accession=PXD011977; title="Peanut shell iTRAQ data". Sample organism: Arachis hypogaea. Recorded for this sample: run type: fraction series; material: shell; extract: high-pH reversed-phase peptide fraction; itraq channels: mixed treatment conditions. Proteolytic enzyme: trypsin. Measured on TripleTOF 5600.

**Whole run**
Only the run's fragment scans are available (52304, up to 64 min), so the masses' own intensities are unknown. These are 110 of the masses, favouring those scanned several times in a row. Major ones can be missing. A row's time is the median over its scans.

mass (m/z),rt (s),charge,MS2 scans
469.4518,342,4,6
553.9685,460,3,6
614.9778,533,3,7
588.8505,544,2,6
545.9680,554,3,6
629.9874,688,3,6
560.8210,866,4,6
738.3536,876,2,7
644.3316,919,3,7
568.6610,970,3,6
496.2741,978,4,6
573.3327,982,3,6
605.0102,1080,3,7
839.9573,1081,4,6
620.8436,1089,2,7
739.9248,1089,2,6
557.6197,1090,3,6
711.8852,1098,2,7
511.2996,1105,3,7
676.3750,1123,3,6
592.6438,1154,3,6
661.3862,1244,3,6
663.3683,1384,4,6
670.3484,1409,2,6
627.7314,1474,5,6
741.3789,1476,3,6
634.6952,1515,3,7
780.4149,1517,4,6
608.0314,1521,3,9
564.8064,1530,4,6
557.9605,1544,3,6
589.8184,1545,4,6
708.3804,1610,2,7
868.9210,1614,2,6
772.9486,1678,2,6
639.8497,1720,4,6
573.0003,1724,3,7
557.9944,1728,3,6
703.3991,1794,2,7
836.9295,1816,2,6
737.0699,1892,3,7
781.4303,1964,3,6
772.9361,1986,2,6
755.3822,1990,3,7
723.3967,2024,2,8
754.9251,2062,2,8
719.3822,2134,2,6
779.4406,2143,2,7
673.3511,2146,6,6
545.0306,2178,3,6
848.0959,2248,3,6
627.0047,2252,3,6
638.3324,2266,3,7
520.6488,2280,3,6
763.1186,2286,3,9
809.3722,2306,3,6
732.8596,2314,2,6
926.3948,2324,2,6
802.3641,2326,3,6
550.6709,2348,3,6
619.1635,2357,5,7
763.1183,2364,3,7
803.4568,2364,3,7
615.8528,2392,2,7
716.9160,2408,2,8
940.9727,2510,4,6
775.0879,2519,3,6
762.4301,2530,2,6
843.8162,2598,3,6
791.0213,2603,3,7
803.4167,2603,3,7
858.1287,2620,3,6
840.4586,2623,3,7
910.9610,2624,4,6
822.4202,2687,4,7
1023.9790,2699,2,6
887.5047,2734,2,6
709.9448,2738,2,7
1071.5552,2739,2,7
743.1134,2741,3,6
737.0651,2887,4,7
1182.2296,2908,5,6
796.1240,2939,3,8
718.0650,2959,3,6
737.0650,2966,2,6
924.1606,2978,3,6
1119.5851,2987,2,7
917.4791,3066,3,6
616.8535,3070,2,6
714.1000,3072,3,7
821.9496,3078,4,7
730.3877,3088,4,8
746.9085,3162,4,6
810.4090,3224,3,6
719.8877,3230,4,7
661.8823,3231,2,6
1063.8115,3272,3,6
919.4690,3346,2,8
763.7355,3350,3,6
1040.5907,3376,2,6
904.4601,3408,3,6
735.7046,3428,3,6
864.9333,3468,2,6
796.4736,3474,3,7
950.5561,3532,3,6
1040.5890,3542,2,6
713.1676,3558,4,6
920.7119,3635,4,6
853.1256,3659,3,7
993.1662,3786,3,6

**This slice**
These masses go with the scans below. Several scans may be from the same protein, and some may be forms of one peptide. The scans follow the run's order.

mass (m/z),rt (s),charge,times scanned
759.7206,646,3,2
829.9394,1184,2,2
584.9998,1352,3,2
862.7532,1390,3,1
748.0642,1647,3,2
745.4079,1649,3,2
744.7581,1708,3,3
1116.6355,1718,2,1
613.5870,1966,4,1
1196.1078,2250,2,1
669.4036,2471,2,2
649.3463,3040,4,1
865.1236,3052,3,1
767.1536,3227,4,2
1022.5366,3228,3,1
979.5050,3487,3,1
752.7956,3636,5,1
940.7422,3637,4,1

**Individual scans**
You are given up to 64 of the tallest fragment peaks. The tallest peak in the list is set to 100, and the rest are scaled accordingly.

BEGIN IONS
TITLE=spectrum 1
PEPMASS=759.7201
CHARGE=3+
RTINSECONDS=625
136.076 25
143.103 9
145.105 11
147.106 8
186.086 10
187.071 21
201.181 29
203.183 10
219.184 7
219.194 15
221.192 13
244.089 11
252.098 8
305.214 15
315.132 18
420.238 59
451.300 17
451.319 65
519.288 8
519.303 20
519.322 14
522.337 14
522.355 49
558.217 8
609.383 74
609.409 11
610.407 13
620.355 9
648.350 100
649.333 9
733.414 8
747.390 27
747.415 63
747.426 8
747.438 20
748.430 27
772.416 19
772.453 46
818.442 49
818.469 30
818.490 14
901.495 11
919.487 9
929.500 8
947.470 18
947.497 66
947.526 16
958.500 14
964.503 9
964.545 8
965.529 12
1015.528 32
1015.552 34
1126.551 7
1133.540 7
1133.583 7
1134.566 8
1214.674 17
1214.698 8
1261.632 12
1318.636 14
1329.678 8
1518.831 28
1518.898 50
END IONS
Annotation: 136.076 Imm-Y, 186.086 int. QG, 187.071 int. GQ[+0.9840], 305.214 whole tag, 315.132 int. EQG, 420.238 b1, 451.319 y1, 519.303 b2, 522.355 y2, 609.383 y3, 620.355 a3, 648.350 b3, 747.415 b4, 772.453 y4, 818.469 b5, 901.495 y5, 929.500 b6-H2O, 947.497 b6, 958.500 y6, 1015.528 y7, 1126.551 y8-H2O, 1261.632 b9, 1318.636 b10, 1329.678 y10
First choice: [+304.2054]-DVEVAEQGQ[+0.9840]GGEYSAK[+304.2054] selected as M+1 - 45% or [+304.2054]-DVEVAEQ[+0.9840]GQGGEYSAK[+304.2054] selected as M+1 - 40%
Protein: Aquaporin (Ahy_A08g039306, A0A445BVX6)

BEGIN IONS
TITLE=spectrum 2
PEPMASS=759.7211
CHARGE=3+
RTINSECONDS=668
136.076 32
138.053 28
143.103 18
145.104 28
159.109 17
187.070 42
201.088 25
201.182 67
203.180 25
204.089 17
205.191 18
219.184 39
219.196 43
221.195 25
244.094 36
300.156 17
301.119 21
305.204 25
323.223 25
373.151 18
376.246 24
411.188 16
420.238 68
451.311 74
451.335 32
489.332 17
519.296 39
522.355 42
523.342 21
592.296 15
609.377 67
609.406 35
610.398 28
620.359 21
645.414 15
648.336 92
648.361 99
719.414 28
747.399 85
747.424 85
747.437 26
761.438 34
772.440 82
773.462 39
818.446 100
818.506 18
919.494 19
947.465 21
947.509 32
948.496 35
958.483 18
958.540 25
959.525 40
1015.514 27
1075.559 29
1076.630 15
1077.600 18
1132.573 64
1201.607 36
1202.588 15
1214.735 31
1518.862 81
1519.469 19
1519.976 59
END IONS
Annotation: 136.076 Imm-Y, 244.094 int. GQ[+0.9840]G, 300.156 int. EVA, 420.238 b1, 451.311 y1, 522.355 y2, 592.296 y9-H2O++, 609.377 y3, 620.359 a3, 648.361 b3, 747.424 b4, 772.440 y4, 818.446 b5, 947.509 b6, 1075.559 b7, 1132.573 b8, 1201.607 y9
First choice: [+304.2054]-DVEVAEQGQ[+0.9840]GGEYSAK[+304.2054] selected as M+1 - 90%
Protein: Aquaporin (Ahy_A08g039306, A0A445BVX6)

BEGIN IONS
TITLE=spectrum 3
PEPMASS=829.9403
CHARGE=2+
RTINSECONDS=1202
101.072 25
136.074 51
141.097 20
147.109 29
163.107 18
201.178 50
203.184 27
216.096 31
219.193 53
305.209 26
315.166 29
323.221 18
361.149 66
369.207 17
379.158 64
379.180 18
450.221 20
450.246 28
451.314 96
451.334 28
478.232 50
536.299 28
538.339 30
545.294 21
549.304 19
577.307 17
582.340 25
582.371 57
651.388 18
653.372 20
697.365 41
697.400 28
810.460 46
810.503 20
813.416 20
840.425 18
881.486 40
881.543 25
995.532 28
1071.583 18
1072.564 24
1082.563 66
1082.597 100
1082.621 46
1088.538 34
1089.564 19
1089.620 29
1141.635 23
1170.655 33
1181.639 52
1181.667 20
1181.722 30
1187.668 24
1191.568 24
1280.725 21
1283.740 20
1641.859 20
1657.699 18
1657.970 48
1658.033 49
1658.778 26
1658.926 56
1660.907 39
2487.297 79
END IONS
Annotation: 101.072 Imm-Q, 136.074 Imm-Y, 305.209 whole tag, 315.166 int. SQV, 361.149 b3-H2O, 379.158 b3, 451.314 y1, 478.232 b4, 577.307 b5, 810.460 y4, 881.486 y5, 995.532 y6, 1082.597 y7, 1181.639 y8, 1280.725 y9
First choice: YSQVVSNALDMK[+304.2054] - 99%
Protein: 40S ribosomal protein S18 (Ahy_A09g041659, A0A445BDE3)

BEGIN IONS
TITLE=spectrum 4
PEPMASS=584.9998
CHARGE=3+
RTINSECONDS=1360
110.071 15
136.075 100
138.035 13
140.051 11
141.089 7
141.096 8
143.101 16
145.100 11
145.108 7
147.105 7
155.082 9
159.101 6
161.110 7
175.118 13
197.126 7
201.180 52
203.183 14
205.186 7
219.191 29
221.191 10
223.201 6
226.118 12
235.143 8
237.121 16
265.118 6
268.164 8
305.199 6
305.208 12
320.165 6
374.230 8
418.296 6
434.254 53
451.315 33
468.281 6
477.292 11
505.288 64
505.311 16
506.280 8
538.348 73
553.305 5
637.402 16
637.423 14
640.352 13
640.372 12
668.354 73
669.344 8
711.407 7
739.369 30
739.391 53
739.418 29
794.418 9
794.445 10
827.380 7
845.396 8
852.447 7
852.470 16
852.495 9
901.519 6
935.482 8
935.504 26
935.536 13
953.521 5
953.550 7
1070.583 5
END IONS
Annotation: 136.075 Imm-Y, 237.121 int. TY-CO, 265.118 int. TY, 434.254 b1, 451.315 y1, 477.292 a2, 505.288 b2, 538.348 y2, 637.423 y3, 640.352 a3, 668.354 b3, 739.391 b4, 852.470 b5, 901.519 y5, 935.504 b6-H2O, 953.521 b6
First choice: [+304.2054]-EAYALTYVSK[+304.2054] - 99%
Protein: isoflavone 7-O-methyltransferase (Ahy_B08g089356, A0A444XXD2)

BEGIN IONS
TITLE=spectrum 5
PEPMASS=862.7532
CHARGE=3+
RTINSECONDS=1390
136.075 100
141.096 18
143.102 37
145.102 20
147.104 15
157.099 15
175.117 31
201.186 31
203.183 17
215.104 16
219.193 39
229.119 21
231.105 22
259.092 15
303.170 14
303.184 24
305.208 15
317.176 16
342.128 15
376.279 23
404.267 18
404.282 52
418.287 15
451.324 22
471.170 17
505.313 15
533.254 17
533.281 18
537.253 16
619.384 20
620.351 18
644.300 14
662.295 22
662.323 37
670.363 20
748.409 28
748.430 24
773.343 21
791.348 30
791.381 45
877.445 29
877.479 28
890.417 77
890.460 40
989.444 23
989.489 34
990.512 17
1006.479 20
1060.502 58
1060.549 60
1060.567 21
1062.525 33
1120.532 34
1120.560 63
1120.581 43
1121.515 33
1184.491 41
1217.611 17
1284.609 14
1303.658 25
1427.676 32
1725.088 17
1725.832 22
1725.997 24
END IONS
Annotation: 136.075 Imm-Y, 175.117 y1, 376.279 a1, 404.282 b1, 619.384 b3, 644.300 y6-H2O, 662.323 y6, 748.409 b4, 773.343 y7-H2O, 791.348 y7, 877.445 b5, 890.417 y8, 989.489 y9, 1120.532 b8, 1303.658 y13, 1427.676 b11
First choice: [+304.2054]-VTNEEEGGYSGVAVVEETEAGR - 99%
Protein: Plastid lipid-associated protein/fibrillin conserved domain-containing protein (Ahy_A04g021162, A0A445DJV5)

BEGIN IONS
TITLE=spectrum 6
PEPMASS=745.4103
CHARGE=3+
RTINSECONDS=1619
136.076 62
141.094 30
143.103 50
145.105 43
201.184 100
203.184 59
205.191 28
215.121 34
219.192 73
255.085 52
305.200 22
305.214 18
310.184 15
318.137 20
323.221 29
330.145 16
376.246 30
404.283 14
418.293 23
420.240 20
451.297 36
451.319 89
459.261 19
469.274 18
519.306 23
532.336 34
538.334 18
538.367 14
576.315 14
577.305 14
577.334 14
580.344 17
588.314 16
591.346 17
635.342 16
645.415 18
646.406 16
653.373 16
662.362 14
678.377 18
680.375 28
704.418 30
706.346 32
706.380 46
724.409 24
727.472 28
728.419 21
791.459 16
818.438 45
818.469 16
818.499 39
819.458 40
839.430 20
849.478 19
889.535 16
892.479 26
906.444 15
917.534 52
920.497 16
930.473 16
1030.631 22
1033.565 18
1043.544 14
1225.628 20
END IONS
Annotation: 136.076 Imm-Y, 305.214 whole tag, 376.246 b1, 451.319 y1, 577.334 b3, 678.377 a4, 706.380 b4, 727.472 y3, 791.459 a5, 819.458 b5
First choice: [+304.2054]-ASNEIFEGQVQLYK[+304.2054] - 90%
Protein: isoflavone 7-O-methyltransferase (Ahy_B08g089356, A0A444XXD2)

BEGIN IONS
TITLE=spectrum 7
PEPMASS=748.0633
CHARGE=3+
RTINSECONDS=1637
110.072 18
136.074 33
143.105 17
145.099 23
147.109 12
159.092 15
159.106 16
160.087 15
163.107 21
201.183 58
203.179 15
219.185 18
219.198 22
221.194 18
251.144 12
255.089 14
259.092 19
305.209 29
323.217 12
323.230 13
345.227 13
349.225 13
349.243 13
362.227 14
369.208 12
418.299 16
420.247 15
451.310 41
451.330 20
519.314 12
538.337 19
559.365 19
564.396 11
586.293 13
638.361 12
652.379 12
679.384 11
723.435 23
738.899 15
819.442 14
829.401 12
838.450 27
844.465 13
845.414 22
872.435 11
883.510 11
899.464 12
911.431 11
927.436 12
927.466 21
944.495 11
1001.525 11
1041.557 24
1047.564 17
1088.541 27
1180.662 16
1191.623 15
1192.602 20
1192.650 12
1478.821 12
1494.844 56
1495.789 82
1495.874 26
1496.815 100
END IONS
Annotation: 136.074 Imm-Y, 451.310 y1, 564.396 y2, 586.293 y7++, 911.431 y12-NH3++
First choice: [+304.2054]-VQRYGYMTMEDLK[+304.2054] - 40% or another sequence or form - 60%
Protein: Retrotransposon gag domain-containing protein (Ahy_B05g077671, A0A444Z5B3), if the peptide is right

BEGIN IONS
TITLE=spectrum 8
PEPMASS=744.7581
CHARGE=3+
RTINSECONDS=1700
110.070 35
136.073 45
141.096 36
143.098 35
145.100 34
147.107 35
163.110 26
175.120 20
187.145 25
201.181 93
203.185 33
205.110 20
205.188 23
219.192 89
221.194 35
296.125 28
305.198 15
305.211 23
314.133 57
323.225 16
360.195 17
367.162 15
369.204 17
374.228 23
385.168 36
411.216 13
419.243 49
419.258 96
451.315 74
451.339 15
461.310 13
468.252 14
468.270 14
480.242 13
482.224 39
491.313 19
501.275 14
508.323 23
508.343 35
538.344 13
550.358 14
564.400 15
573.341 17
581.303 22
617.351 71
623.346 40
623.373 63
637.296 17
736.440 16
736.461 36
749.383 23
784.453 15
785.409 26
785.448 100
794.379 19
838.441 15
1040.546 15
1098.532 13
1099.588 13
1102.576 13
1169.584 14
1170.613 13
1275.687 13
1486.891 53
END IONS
Annotation: 419.258 b1, 451.315 y1, 482.224 int. PAPTD, 491.313 y2-NH3, 508.343 y2, 617.351 b3, 623.373 y3, 736.461 y4, 785.448 b5
First choice: [+304.2054]-NPTPAPTDALTLLN[+0.9840]GK[+304.2054] - 85% or another sequence or form - 15%
Protein: Plastid lipid-associated protein/fibrillin conserved domain-containing protein (Ahy_A04g021162, A0A445DJV5)

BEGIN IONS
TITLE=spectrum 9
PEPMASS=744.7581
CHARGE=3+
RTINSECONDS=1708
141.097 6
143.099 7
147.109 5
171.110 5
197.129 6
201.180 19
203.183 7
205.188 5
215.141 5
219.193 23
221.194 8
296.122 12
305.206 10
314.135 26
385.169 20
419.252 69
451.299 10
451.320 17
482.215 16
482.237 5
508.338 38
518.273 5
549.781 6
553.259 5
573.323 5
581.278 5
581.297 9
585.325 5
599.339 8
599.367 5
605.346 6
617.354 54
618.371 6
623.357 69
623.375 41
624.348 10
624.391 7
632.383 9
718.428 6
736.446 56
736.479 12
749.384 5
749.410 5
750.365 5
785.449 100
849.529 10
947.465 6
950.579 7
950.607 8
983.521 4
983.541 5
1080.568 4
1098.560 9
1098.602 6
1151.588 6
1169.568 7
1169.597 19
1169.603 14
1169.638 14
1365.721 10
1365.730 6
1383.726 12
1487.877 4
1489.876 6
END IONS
The same precursor as scan 8 and at about the same time. Recurring here: that scan's b1, b3, b5, y1, y2 and y4.
Annotation: 296.122 int. PTD-H2O, 314.135 int. PTD, 385.169 int. APTD, 419.252 b1, 451.320 y1, 508.338 y2, 553.259 int. PAPTDA, 599.339 b3-H2O, 605.346 y15+++, 617.354 b3, 623.357 y3, 736.446 y4, 785.449 b5, 849.529 y5, 950.579 y6, 983.541 b7, 1080.568 b8-H2O, 1098.560 b8, 1151.588 b9-H2O, 1169.603 b9, 1365.730 b11-H2O, 1383.726 b11
First choice: [+304.2054]-NPTPAPTDALTLLN[+0.9840]GK[+304.2054] - 99%
Protein: Plastid lipid-associated protein/fibrillin conserved domain-containing protein (Ahy_A04g021162, A0A445DJV5)

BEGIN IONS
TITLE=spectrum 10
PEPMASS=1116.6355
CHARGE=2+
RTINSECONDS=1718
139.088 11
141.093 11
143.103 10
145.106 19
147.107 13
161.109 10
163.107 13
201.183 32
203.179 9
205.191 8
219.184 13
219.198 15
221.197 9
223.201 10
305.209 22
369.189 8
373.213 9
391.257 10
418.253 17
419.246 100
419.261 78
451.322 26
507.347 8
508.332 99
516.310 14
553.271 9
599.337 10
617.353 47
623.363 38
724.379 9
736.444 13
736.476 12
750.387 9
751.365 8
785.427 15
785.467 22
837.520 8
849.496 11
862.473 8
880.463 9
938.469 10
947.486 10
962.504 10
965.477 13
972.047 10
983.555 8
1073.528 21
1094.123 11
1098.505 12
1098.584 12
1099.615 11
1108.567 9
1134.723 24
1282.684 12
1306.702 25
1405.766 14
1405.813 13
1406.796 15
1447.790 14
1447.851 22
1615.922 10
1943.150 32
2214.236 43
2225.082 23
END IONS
Same neutral mass as scan 8, at another charge and at about the same time. The peaks in common include that scan's b1, b3, y1, y2, y3 and y4.
Annotation: 391.257 a1, 419.261 b1, 451.322 y1, 508.332 y2, 516.310 b2, 599.337 b3-H2O, 617.353 b3, 623.363 y3, 736.444 y4, 983.555 b7, 1098.584 b8, 1134.723 y8, 1282.684 b10, 1447.851 y11, 1615.922 y13
First choice: [+304.2054]-NPTPAPTDALTLLN[+0.9840]GK[+304.2054] - 99%
Protein: Plastid lipid-associated protein/fibrillin conserved domain-containing protein (Ahy_A04g021162, A0A445DJV5)

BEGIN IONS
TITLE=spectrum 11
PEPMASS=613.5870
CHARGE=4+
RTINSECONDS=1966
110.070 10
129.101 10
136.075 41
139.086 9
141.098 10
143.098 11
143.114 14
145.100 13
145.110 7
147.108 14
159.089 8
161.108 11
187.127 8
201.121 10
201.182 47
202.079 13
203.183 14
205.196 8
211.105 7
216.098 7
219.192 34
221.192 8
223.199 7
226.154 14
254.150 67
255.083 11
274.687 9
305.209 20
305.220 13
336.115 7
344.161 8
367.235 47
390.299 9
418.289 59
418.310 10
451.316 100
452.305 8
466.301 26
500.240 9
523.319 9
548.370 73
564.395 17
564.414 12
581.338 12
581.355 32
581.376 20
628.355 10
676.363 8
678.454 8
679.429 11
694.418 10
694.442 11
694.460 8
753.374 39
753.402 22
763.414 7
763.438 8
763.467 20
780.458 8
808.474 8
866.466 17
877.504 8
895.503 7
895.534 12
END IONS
Annotation: 136.075 Imm-Y, 305.209 whole tag, 390.299 a1, 418.289 b1, 451.316 y1, 564.395 y2, 581.355 b2, 679.429 y3, 694.442 b3, 763.467 b4-H2O, 808.474 y4, 877.504 b5-H2O, 895.534 b5
First choice: [+304.2054]-LYISNLDYGVSNEDIK[+304.2054] - 99%
Protein: RRM domain-containing protein (Ahy_A04g017197, A0A445DA99)

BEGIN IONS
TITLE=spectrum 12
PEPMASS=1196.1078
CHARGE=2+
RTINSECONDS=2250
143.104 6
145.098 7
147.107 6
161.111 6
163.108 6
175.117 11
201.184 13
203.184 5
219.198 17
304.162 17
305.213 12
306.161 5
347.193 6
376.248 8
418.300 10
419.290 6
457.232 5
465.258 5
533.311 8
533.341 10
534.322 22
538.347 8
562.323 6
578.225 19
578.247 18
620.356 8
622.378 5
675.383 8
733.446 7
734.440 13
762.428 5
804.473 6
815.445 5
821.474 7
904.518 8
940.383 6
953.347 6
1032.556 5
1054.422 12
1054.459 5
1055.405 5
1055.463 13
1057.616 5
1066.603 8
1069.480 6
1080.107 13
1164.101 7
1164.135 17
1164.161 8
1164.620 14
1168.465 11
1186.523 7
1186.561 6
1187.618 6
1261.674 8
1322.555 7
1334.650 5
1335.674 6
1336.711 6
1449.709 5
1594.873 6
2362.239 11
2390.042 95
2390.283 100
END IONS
Annotation: 175.117 y1, 305.213 whole tag, 376.248 b1, 534.322 a3, 562.323 b3, 734.440 a5, 762.428 b5, 815.445 b6-H2O, 904.518 b7, 1066.603 y10-CH4SO, 1164.135 precursor-CH4SO++, 1187.618 precursor-NH3++, 1261.674 b10
First choice: [+304.2054]-AGELSAAELDNLM[+15.9949]TVVANPR - 65% or another sequence or form - 35%
Protein: 40S ribosomal protein S18 (Ahy_A09g041659, A0A445BDE3), if the peptide is right

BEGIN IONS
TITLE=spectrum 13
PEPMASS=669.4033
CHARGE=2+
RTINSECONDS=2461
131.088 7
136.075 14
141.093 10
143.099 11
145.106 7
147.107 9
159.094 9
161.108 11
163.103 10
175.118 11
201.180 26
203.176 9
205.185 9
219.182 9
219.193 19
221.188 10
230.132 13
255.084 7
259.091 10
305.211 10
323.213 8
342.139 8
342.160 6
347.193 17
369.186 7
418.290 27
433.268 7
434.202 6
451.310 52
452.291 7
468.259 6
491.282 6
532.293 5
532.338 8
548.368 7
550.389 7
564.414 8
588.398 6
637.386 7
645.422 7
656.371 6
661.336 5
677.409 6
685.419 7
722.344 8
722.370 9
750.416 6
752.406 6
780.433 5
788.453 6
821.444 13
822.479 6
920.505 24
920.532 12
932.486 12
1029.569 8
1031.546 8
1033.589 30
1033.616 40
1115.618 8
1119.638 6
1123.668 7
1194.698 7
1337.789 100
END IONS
Annotation: 175.118 y1, 305.211 whole tag, 418.290 b1, 434.202 y3-NH3, 588.398 b3, 750.416 y6, 821.444 y7, 920.532 y8
First choice: [+304.2054]-LVASVLFER - 90%
Protein: Large ribosomal subunit protein mL46 (Ahy_A02g009848, A0A445EIJ3)

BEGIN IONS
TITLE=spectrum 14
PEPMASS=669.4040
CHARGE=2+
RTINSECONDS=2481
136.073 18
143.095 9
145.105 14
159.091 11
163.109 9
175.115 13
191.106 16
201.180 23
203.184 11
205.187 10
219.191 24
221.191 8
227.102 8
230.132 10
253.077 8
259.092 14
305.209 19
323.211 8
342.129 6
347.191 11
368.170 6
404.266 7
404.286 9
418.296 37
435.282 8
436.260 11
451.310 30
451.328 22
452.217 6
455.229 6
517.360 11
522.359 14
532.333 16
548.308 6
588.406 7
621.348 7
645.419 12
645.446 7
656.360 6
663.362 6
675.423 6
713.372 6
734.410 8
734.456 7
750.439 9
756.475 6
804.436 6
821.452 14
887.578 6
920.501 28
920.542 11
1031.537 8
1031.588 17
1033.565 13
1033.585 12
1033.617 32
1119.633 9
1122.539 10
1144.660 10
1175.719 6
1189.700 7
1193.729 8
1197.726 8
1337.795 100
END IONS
The same precursor as scan 13 and at about the same time. The peaks in common include that scan's b1, b3, y1 and y7.
Annotation: 175.115 y1, 305.209 whole tag, 418.296 b1, 517.360 b2, 588.406 b3, 675.423 b4, 756.475 b5-H2O, 804.436 y7-NH3, 821.452 y7, 887.578 b6, 920.501 y8, 1337.795 precursor
First choice: [+304.2054]-LVASVLFER - 90%
Protein: Large ribosomal subunit protein mL46 (Ahy_A02g009848, A0A445EIJ3)

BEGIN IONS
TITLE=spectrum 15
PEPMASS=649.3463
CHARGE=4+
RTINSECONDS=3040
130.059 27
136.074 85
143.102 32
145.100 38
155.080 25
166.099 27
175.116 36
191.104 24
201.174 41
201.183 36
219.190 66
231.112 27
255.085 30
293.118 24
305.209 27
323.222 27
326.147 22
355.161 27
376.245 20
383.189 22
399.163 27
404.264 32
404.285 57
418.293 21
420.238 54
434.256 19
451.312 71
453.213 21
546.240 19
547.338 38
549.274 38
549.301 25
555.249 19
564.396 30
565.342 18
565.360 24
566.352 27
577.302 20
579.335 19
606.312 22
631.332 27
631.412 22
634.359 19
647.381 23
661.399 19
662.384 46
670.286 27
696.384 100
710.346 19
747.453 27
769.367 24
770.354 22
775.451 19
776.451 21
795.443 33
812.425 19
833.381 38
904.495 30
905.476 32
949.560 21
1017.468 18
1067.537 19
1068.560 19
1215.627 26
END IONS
Annotation: 136.074 Imm-Y, 420.238 b1, 451.312 y1, 549.274 b2, 565.360 y2, 634.359 a3, 747.453 a4, 775.451 b4, 776.451 b4 isotope, 904.495 b5, 1067.537 b6
First choice: [+304.2054]-DELLEYFPEQAEFLNK[+304.2054] selected as M+1 - 80% or another sequence or form - 20%
Protein: Large ribosomal subunit protein mL46 (Ahy_A02g009848, A0A445EIJ3), if the peptide is right

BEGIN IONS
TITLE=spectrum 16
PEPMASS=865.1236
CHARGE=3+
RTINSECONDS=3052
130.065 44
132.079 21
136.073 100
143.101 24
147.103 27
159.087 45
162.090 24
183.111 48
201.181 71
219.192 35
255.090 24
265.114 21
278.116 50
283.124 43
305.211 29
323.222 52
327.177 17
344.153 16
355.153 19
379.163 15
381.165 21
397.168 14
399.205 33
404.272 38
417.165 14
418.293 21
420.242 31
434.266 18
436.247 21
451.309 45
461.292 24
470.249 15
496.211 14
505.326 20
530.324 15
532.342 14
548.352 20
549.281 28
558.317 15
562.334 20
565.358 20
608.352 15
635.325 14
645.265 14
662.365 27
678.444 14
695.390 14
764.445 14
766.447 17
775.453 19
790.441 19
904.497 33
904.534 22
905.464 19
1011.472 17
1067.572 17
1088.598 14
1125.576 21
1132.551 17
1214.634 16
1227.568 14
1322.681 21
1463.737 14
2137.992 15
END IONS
Annotation: 136.073 Imm-Y, 305.211 whole tag, 420.242 b1, 451.309 y1, 549.281 b2, 565.358 y2, 662.365 b3, 678.444 y3, 775.453 b4, 904.497 b5, 1067.572 b6, 1214.634 b7
First choice: [+304.2054]-DELLEYFPEQAEFLNK[+304.2054] - 99%
Protein: Large ribosomal subunit protein mL46 (Ahy_A02g009848, A0A445EIJ3)

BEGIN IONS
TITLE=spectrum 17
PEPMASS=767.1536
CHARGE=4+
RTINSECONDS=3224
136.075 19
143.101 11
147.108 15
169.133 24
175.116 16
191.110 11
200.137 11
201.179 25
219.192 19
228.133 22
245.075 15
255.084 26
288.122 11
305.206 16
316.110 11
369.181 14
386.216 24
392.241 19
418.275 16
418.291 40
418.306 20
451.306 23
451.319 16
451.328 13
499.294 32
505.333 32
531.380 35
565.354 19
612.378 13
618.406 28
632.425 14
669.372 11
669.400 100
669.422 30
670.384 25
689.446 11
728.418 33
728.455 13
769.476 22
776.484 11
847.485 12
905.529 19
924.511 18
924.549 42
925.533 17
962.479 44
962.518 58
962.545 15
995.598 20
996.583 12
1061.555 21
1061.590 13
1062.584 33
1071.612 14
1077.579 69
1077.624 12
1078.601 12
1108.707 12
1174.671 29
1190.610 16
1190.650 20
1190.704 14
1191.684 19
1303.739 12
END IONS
Annotation: 136.075 Imm-Y, 288.122 int. ASE, 392.241 b1, 451.319 y1, 505.333 b2, 565.354 y2, 618.406 b3, 728.418 y3, 847.485 b5, 924.549 y5, 962.518 b6, 1061.590 b7, 1071.612 y6, 1174.671 b8, 1303.739 b9-H2O
First choice: [+304.2054]-SILNDDVLFDEAASEAFPVYNK[+304.2054] - 99%
Protein: F-actin-capping protein subunit alpha (Ahy_B06g081015, A0A444YJW5)

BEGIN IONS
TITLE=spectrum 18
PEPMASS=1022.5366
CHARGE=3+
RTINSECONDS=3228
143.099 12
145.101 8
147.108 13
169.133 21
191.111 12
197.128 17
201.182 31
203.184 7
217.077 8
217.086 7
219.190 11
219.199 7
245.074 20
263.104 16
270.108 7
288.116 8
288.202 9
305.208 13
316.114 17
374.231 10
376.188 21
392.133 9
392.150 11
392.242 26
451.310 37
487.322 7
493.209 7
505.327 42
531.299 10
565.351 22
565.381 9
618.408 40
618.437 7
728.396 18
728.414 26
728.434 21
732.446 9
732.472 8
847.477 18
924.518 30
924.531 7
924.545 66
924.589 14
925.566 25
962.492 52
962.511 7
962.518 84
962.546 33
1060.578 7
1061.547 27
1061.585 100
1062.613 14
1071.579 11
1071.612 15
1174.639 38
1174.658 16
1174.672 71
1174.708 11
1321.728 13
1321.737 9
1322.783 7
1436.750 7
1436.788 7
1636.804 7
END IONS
Same neutral mass as scan 17, in a different charge state and at about the same time. Shared peaks include that scan's b6, b7, b8, y1, y2, y3, y5 and y6.
Annotation: 270.108 int. ASE-H2O, 288.116 int. ASE, 316.114 int. DEA, 376.188 int. LFD, 392.242 b1, 451.310 y1, 487.322 b2-H2O, 505.327 b2, 565.351 y2, 618.408 b3, 728.434 y3, 732.446 b4, 847.477 b5, 924.545 y5, 962.511 b6, 1061.585 b7, 1071.612 y6, 1174.658 b8, 1321.728 b9, 1436.750 b10
First choice: [+304.2054]-SILNDDVLFDEAASEAFPVYNK[+304.2054] - 99%
Protein: F-actin-capping protein subunit alpha (Ahy_B06g081015, A0A444YJW5)

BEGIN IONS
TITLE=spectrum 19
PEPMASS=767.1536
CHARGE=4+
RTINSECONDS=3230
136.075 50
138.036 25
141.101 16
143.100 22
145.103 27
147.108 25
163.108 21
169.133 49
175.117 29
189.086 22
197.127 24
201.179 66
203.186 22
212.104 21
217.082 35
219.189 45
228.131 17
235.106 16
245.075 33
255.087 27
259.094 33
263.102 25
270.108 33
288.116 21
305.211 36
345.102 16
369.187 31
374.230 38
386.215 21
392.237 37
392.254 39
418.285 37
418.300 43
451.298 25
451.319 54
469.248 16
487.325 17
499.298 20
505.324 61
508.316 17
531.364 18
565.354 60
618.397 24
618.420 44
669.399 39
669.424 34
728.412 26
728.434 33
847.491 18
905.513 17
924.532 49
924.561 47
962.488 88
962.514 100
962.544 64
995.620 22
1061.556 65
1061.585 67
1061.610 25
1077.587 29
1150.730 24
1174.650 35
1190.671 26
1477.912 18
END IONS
The same precursor as scan 17 and at about the same time. The peaks in common include scan 17's b5, b6, b7, b8, y1, y2, y3 and y5.
Annotation: 136.075 Imm-Y, 305.211 whole tag, 345.102 int. NDD, 392.237 b1, 451.319 y1, 487.325 b2-H2O, 505.324 b2, 565.354 y2, 618.420 b3, 728.434 y3, 847.491 b5, 924.532 y5, 962.514 b6, 1061.585 b7, 1174.650 b8
First choice: [+304.2054]-SILNDDVLFDEAASEAFPVYNK[+304.2054] - 99%
Protein: F-actin-capping protein subunit alpha (Ahy_B06g081015, A0A444YJW5)

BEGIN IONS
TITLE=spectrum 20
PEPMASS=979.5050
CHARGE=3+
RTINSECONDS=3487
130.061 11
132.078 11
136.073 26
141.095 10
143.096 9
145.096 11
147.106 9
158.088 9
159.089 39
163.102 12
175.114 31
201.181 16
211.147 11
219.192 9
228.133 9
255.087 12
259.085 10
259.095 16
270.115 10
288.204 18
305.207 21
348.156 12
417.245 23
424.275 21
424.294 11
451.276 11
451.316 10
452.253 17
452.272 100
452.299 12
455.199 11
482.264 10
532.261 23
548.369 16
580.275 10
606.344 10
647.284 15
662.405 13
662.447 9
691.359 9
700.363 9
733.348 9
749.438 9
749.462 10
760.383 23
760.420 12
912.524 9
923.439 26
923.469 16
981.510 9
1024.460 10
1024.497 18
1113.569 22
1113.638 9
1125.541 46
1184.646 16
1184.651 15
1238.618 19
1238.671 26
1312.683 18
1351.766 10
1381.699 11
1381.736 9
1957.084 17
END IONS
Annotation: 136.073 Imm-Y, 159.089 Imm-W, 288.204 y2, 417.245 y3, 424.294 a1, 452.272 b1, 662.405 b3, 749.438 b4, 760.383 y6, 912.524 b5, 923.439 y7, 1024.497 y8, 1113.569 b7, 1125.541 y9, 1184.646 b8, 1238.618 y10, 1312.683 b9, 1381.699 b10-H2O
First choice: [+304.2054]-FPISYSNAQSWLLTTYLDDELR - 99%
Protein: Plastid lipid-associated protein/fibrillin conserved domain-containing protein (Ahy_A04g021162, A0A445DJV5)

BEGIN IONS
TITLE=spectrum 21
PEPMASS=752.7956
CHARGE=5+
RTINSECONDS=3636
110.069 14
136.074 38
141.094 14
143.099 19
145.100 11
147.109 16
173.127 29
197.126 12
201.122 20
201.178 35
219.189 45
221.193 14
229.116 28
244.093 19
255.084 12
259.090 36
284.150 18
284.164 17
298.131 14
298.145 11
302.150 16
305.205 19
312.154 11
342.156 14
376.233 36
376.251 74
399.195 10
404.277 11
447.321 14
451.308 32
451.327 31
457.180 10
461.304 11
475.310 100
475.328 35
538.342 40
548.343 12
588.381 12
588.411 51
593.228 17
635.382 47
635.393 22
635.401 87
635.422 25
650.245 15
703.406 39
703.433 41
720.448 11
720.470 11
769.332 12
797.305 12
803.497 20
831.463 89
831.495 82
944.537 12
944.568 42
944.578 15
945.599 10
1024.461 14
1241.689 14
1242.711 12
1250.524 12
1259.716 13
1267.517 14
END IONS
Annotation: 110.069 Imm-H, 342.156 int. HGF, 376.251 b1, 447.321 a2, 451.327 y1, 475.310 b2, 538.342 y2, 588.411 b3, 635.401 y3, 703.433 b4, 803.497 a5, 831.495 b5, 944.568 b6, 1241.689 b9-H2O, 1242.711 b9-NH3, 1259.716 b9
First choice: [+304.2054]-AVLDQIIDSLTSLANPNEDHGFLNQDPSK[+304.2054] - 90%
Protein: Uncharacterized protein (Ahy_A01g001768, A0A445EPD7)

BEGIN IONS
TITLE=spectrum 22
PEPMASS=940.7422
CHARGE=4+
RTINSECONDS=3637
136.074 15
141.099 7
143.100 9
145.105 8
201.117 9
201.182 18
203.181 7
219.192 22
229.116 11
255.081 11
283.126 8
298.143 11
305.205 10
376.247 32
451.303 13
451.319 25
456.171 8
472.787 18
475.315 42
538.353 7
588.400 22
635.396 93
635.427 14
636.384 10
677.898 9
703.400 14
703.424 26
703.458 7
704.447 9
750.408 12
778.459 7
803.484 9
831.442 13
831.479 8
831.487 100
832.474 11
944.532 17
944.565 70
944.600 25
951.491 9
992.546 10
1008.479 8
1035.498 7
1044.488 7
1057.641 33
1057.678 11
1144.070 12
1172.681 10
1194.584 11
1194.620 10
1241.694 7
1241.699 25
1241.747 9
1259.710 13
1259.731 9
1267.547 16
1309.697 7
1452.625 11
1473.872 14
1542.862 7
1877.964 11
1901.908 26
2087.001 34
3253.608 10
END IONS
The same neutral mass as scan 21, at another charge and at about the same time. Shared peaks include that scan's b3, b4, b5, b6, b9, y1, y2 and y3.
Annotation: 229.116 int. LD, 376.247 b1, 451.319 y1, 456.171 int. PNED, 475.315 b2, 538.353 y2, 588.400 b3, 635.396 y3, 703.424 b4, 803.484 a5, 831.487 b5, 944.565 b6, 992.546 y6, 1008.479 y15++, 1035.498 y16-NH3++, 1057.641 b7, 1144.070 y18++, 1172.681 b8, 1194.584 y19++, 1241.699 b9-H2O, 1259.710 b9, 1309.697 y9, 1473.872 b11, 1542.862 b12-H2O, 1901.908 y14, 2087.001 y16
First choice: [+304.2054]-AVLDQIIDSLTSLANPNEDHGFLNQDPSK[+304.2054] - 99%
Protein: Uncharacterized protein (Ahy_A01g001768, A0A445EPD7)

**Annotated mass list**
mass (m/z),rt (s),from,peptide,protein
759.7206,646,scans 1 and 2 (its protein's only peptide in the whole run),[+304.2054]-DVEVAEQGQ[+0.9840]GGEYSAK[+304.2054] selected as M+1,Aquaporin (A0A445BVX6) (rests on one peptide)
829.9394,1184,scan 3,YSQVVSNALDMK[+304.2054],40S ribosomal protein S18 (A0A445BDE3)
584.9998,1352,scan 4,[+304.2054]-EAYALTYVSK[+304.2054],isoflavone 7-O-methyltransferase (A0A444XXD2)
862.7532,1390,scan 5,[+304.2054]-VTNEEEGGYSGVAVVEETEAGR,Plastid lipid-associated protein/fibrillin conserved domain-containing protein (A0A445DJV5)
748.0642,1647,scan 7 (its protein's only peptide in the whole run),[+304.2054]-VQRYGYMTMEDLK[+304.2054] (only a guess),"Retrotransposon gag domain-containing protein (A0A444Z5B3), if the peptide is right (rests on one peptide)"
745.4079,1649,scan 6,[+304.2054]-ASNEIFEGQVQLYK[+304.2054],isoflavone 7-O-methyltransferase (A0A444XXD2)
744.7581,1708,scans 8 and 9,[+304.2054]-NPTPAPTDALTLLN[+0.9840]GK[+304.2054],Plastid lipid-associated protein/fibrillin conserved domain-containing protein (A0A445DJV5)
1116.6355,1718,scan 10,[+304.2054]-NPTPAPTDALTLLN[+0.9840]GK[+304.2054],Plastid lipid-associated protein/fibrillin conserved domain-containing protein (A0A445DJV5)
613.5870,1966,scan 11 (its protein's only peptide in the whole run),[+304.2054]-LYISNLDYGVSNEDIK[+304.2054],RRM domain-containing protein (A0A445DA99) (rests on one peptide)
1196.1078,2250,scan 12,[+304.2054]-AGELSAAELDNLM[+15.9949]TVVANPR (uncertain),"40S ribosomal protein S18 (A0A445BDE3), if the peptide is right"
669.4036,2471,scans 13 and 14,[+304.2054]-LVASVLFER,Large ribosomal subunit protein mL46 (A0A445EIJ3)
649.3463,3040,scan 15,[+304.2054]-DELLEYFPEQAEFLNK[+304.2054] selected as M+1 (uncertain),"Large ribosomal subunit protein mL46 (A0A445EIJ3), if the peptide is right"
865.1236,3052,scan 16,[+304.2054]-DELLEYFPEQAEFLNK[+304.2054],Large ribosomal subunit protein mL46 (A0A445EIJ3)
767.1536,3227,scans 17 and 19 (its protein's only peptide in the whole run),[+304.2054]-SILNDDVLFDEAASEAFPVYNK[+304.2054],F-actin-capping protein subunit alpha (A0A444YJW5) (rests on one peptide)
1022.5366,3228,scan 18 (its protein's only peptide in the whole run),[+304.2054]-SILNDDVLFDEAASEAFPVYNK[+304.2054],F-actin-capping protein subunit alpha (A0A444YJW5) (rests on one peptide)
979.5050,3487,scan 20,[+304.2054]-FPISYSNAQSWLLTTYLDDELR,Plastid lipid-associated protein/fibrillin conserved domain-containing protein (A0A445DJV5)
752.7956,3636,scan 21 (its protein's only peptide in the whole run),[+304.2054]-AVLDQIIDSLTSLANPNEDHGFLNQDPSK[+304.2054],Uncharacterized protein (A0A445EPD7) (rests on one peptide)
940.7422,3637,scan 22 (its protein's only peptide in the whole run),[+304.2054]-AVLDQIIDSLTSLANPNEDHGFLNQDPSK[+304.2054],Uncharacterized protein (A0A445EPD7) (rests on one peptide)

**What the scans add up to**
- Scans 4 and 6: 2 peptides of isoflavone 7-O-methyltransferase (Ahy_B08g089356, A0A444XXD2). These scans cover residues 13-26 and 102-111 of its 367 residues.
- Scans 5, 8, 9, 10 and 20: 3 peptides of Plastid lipid-associated protein/fibrillin conserved domain-containing protein (Ahy_A04g021162, A0A445DJV5). These scans cover residues 65-86, 123-138 and 268-289 of its 310 residues.
- Scans 13, 14 and 16: 2 peptides of Large ribosomal subunit protein mL46 (Ahy_A02g009848, A0A445EIJ3). These scans cover residues 185-193 and 372-387 of its 391 residues. Scan 15 may belong here too.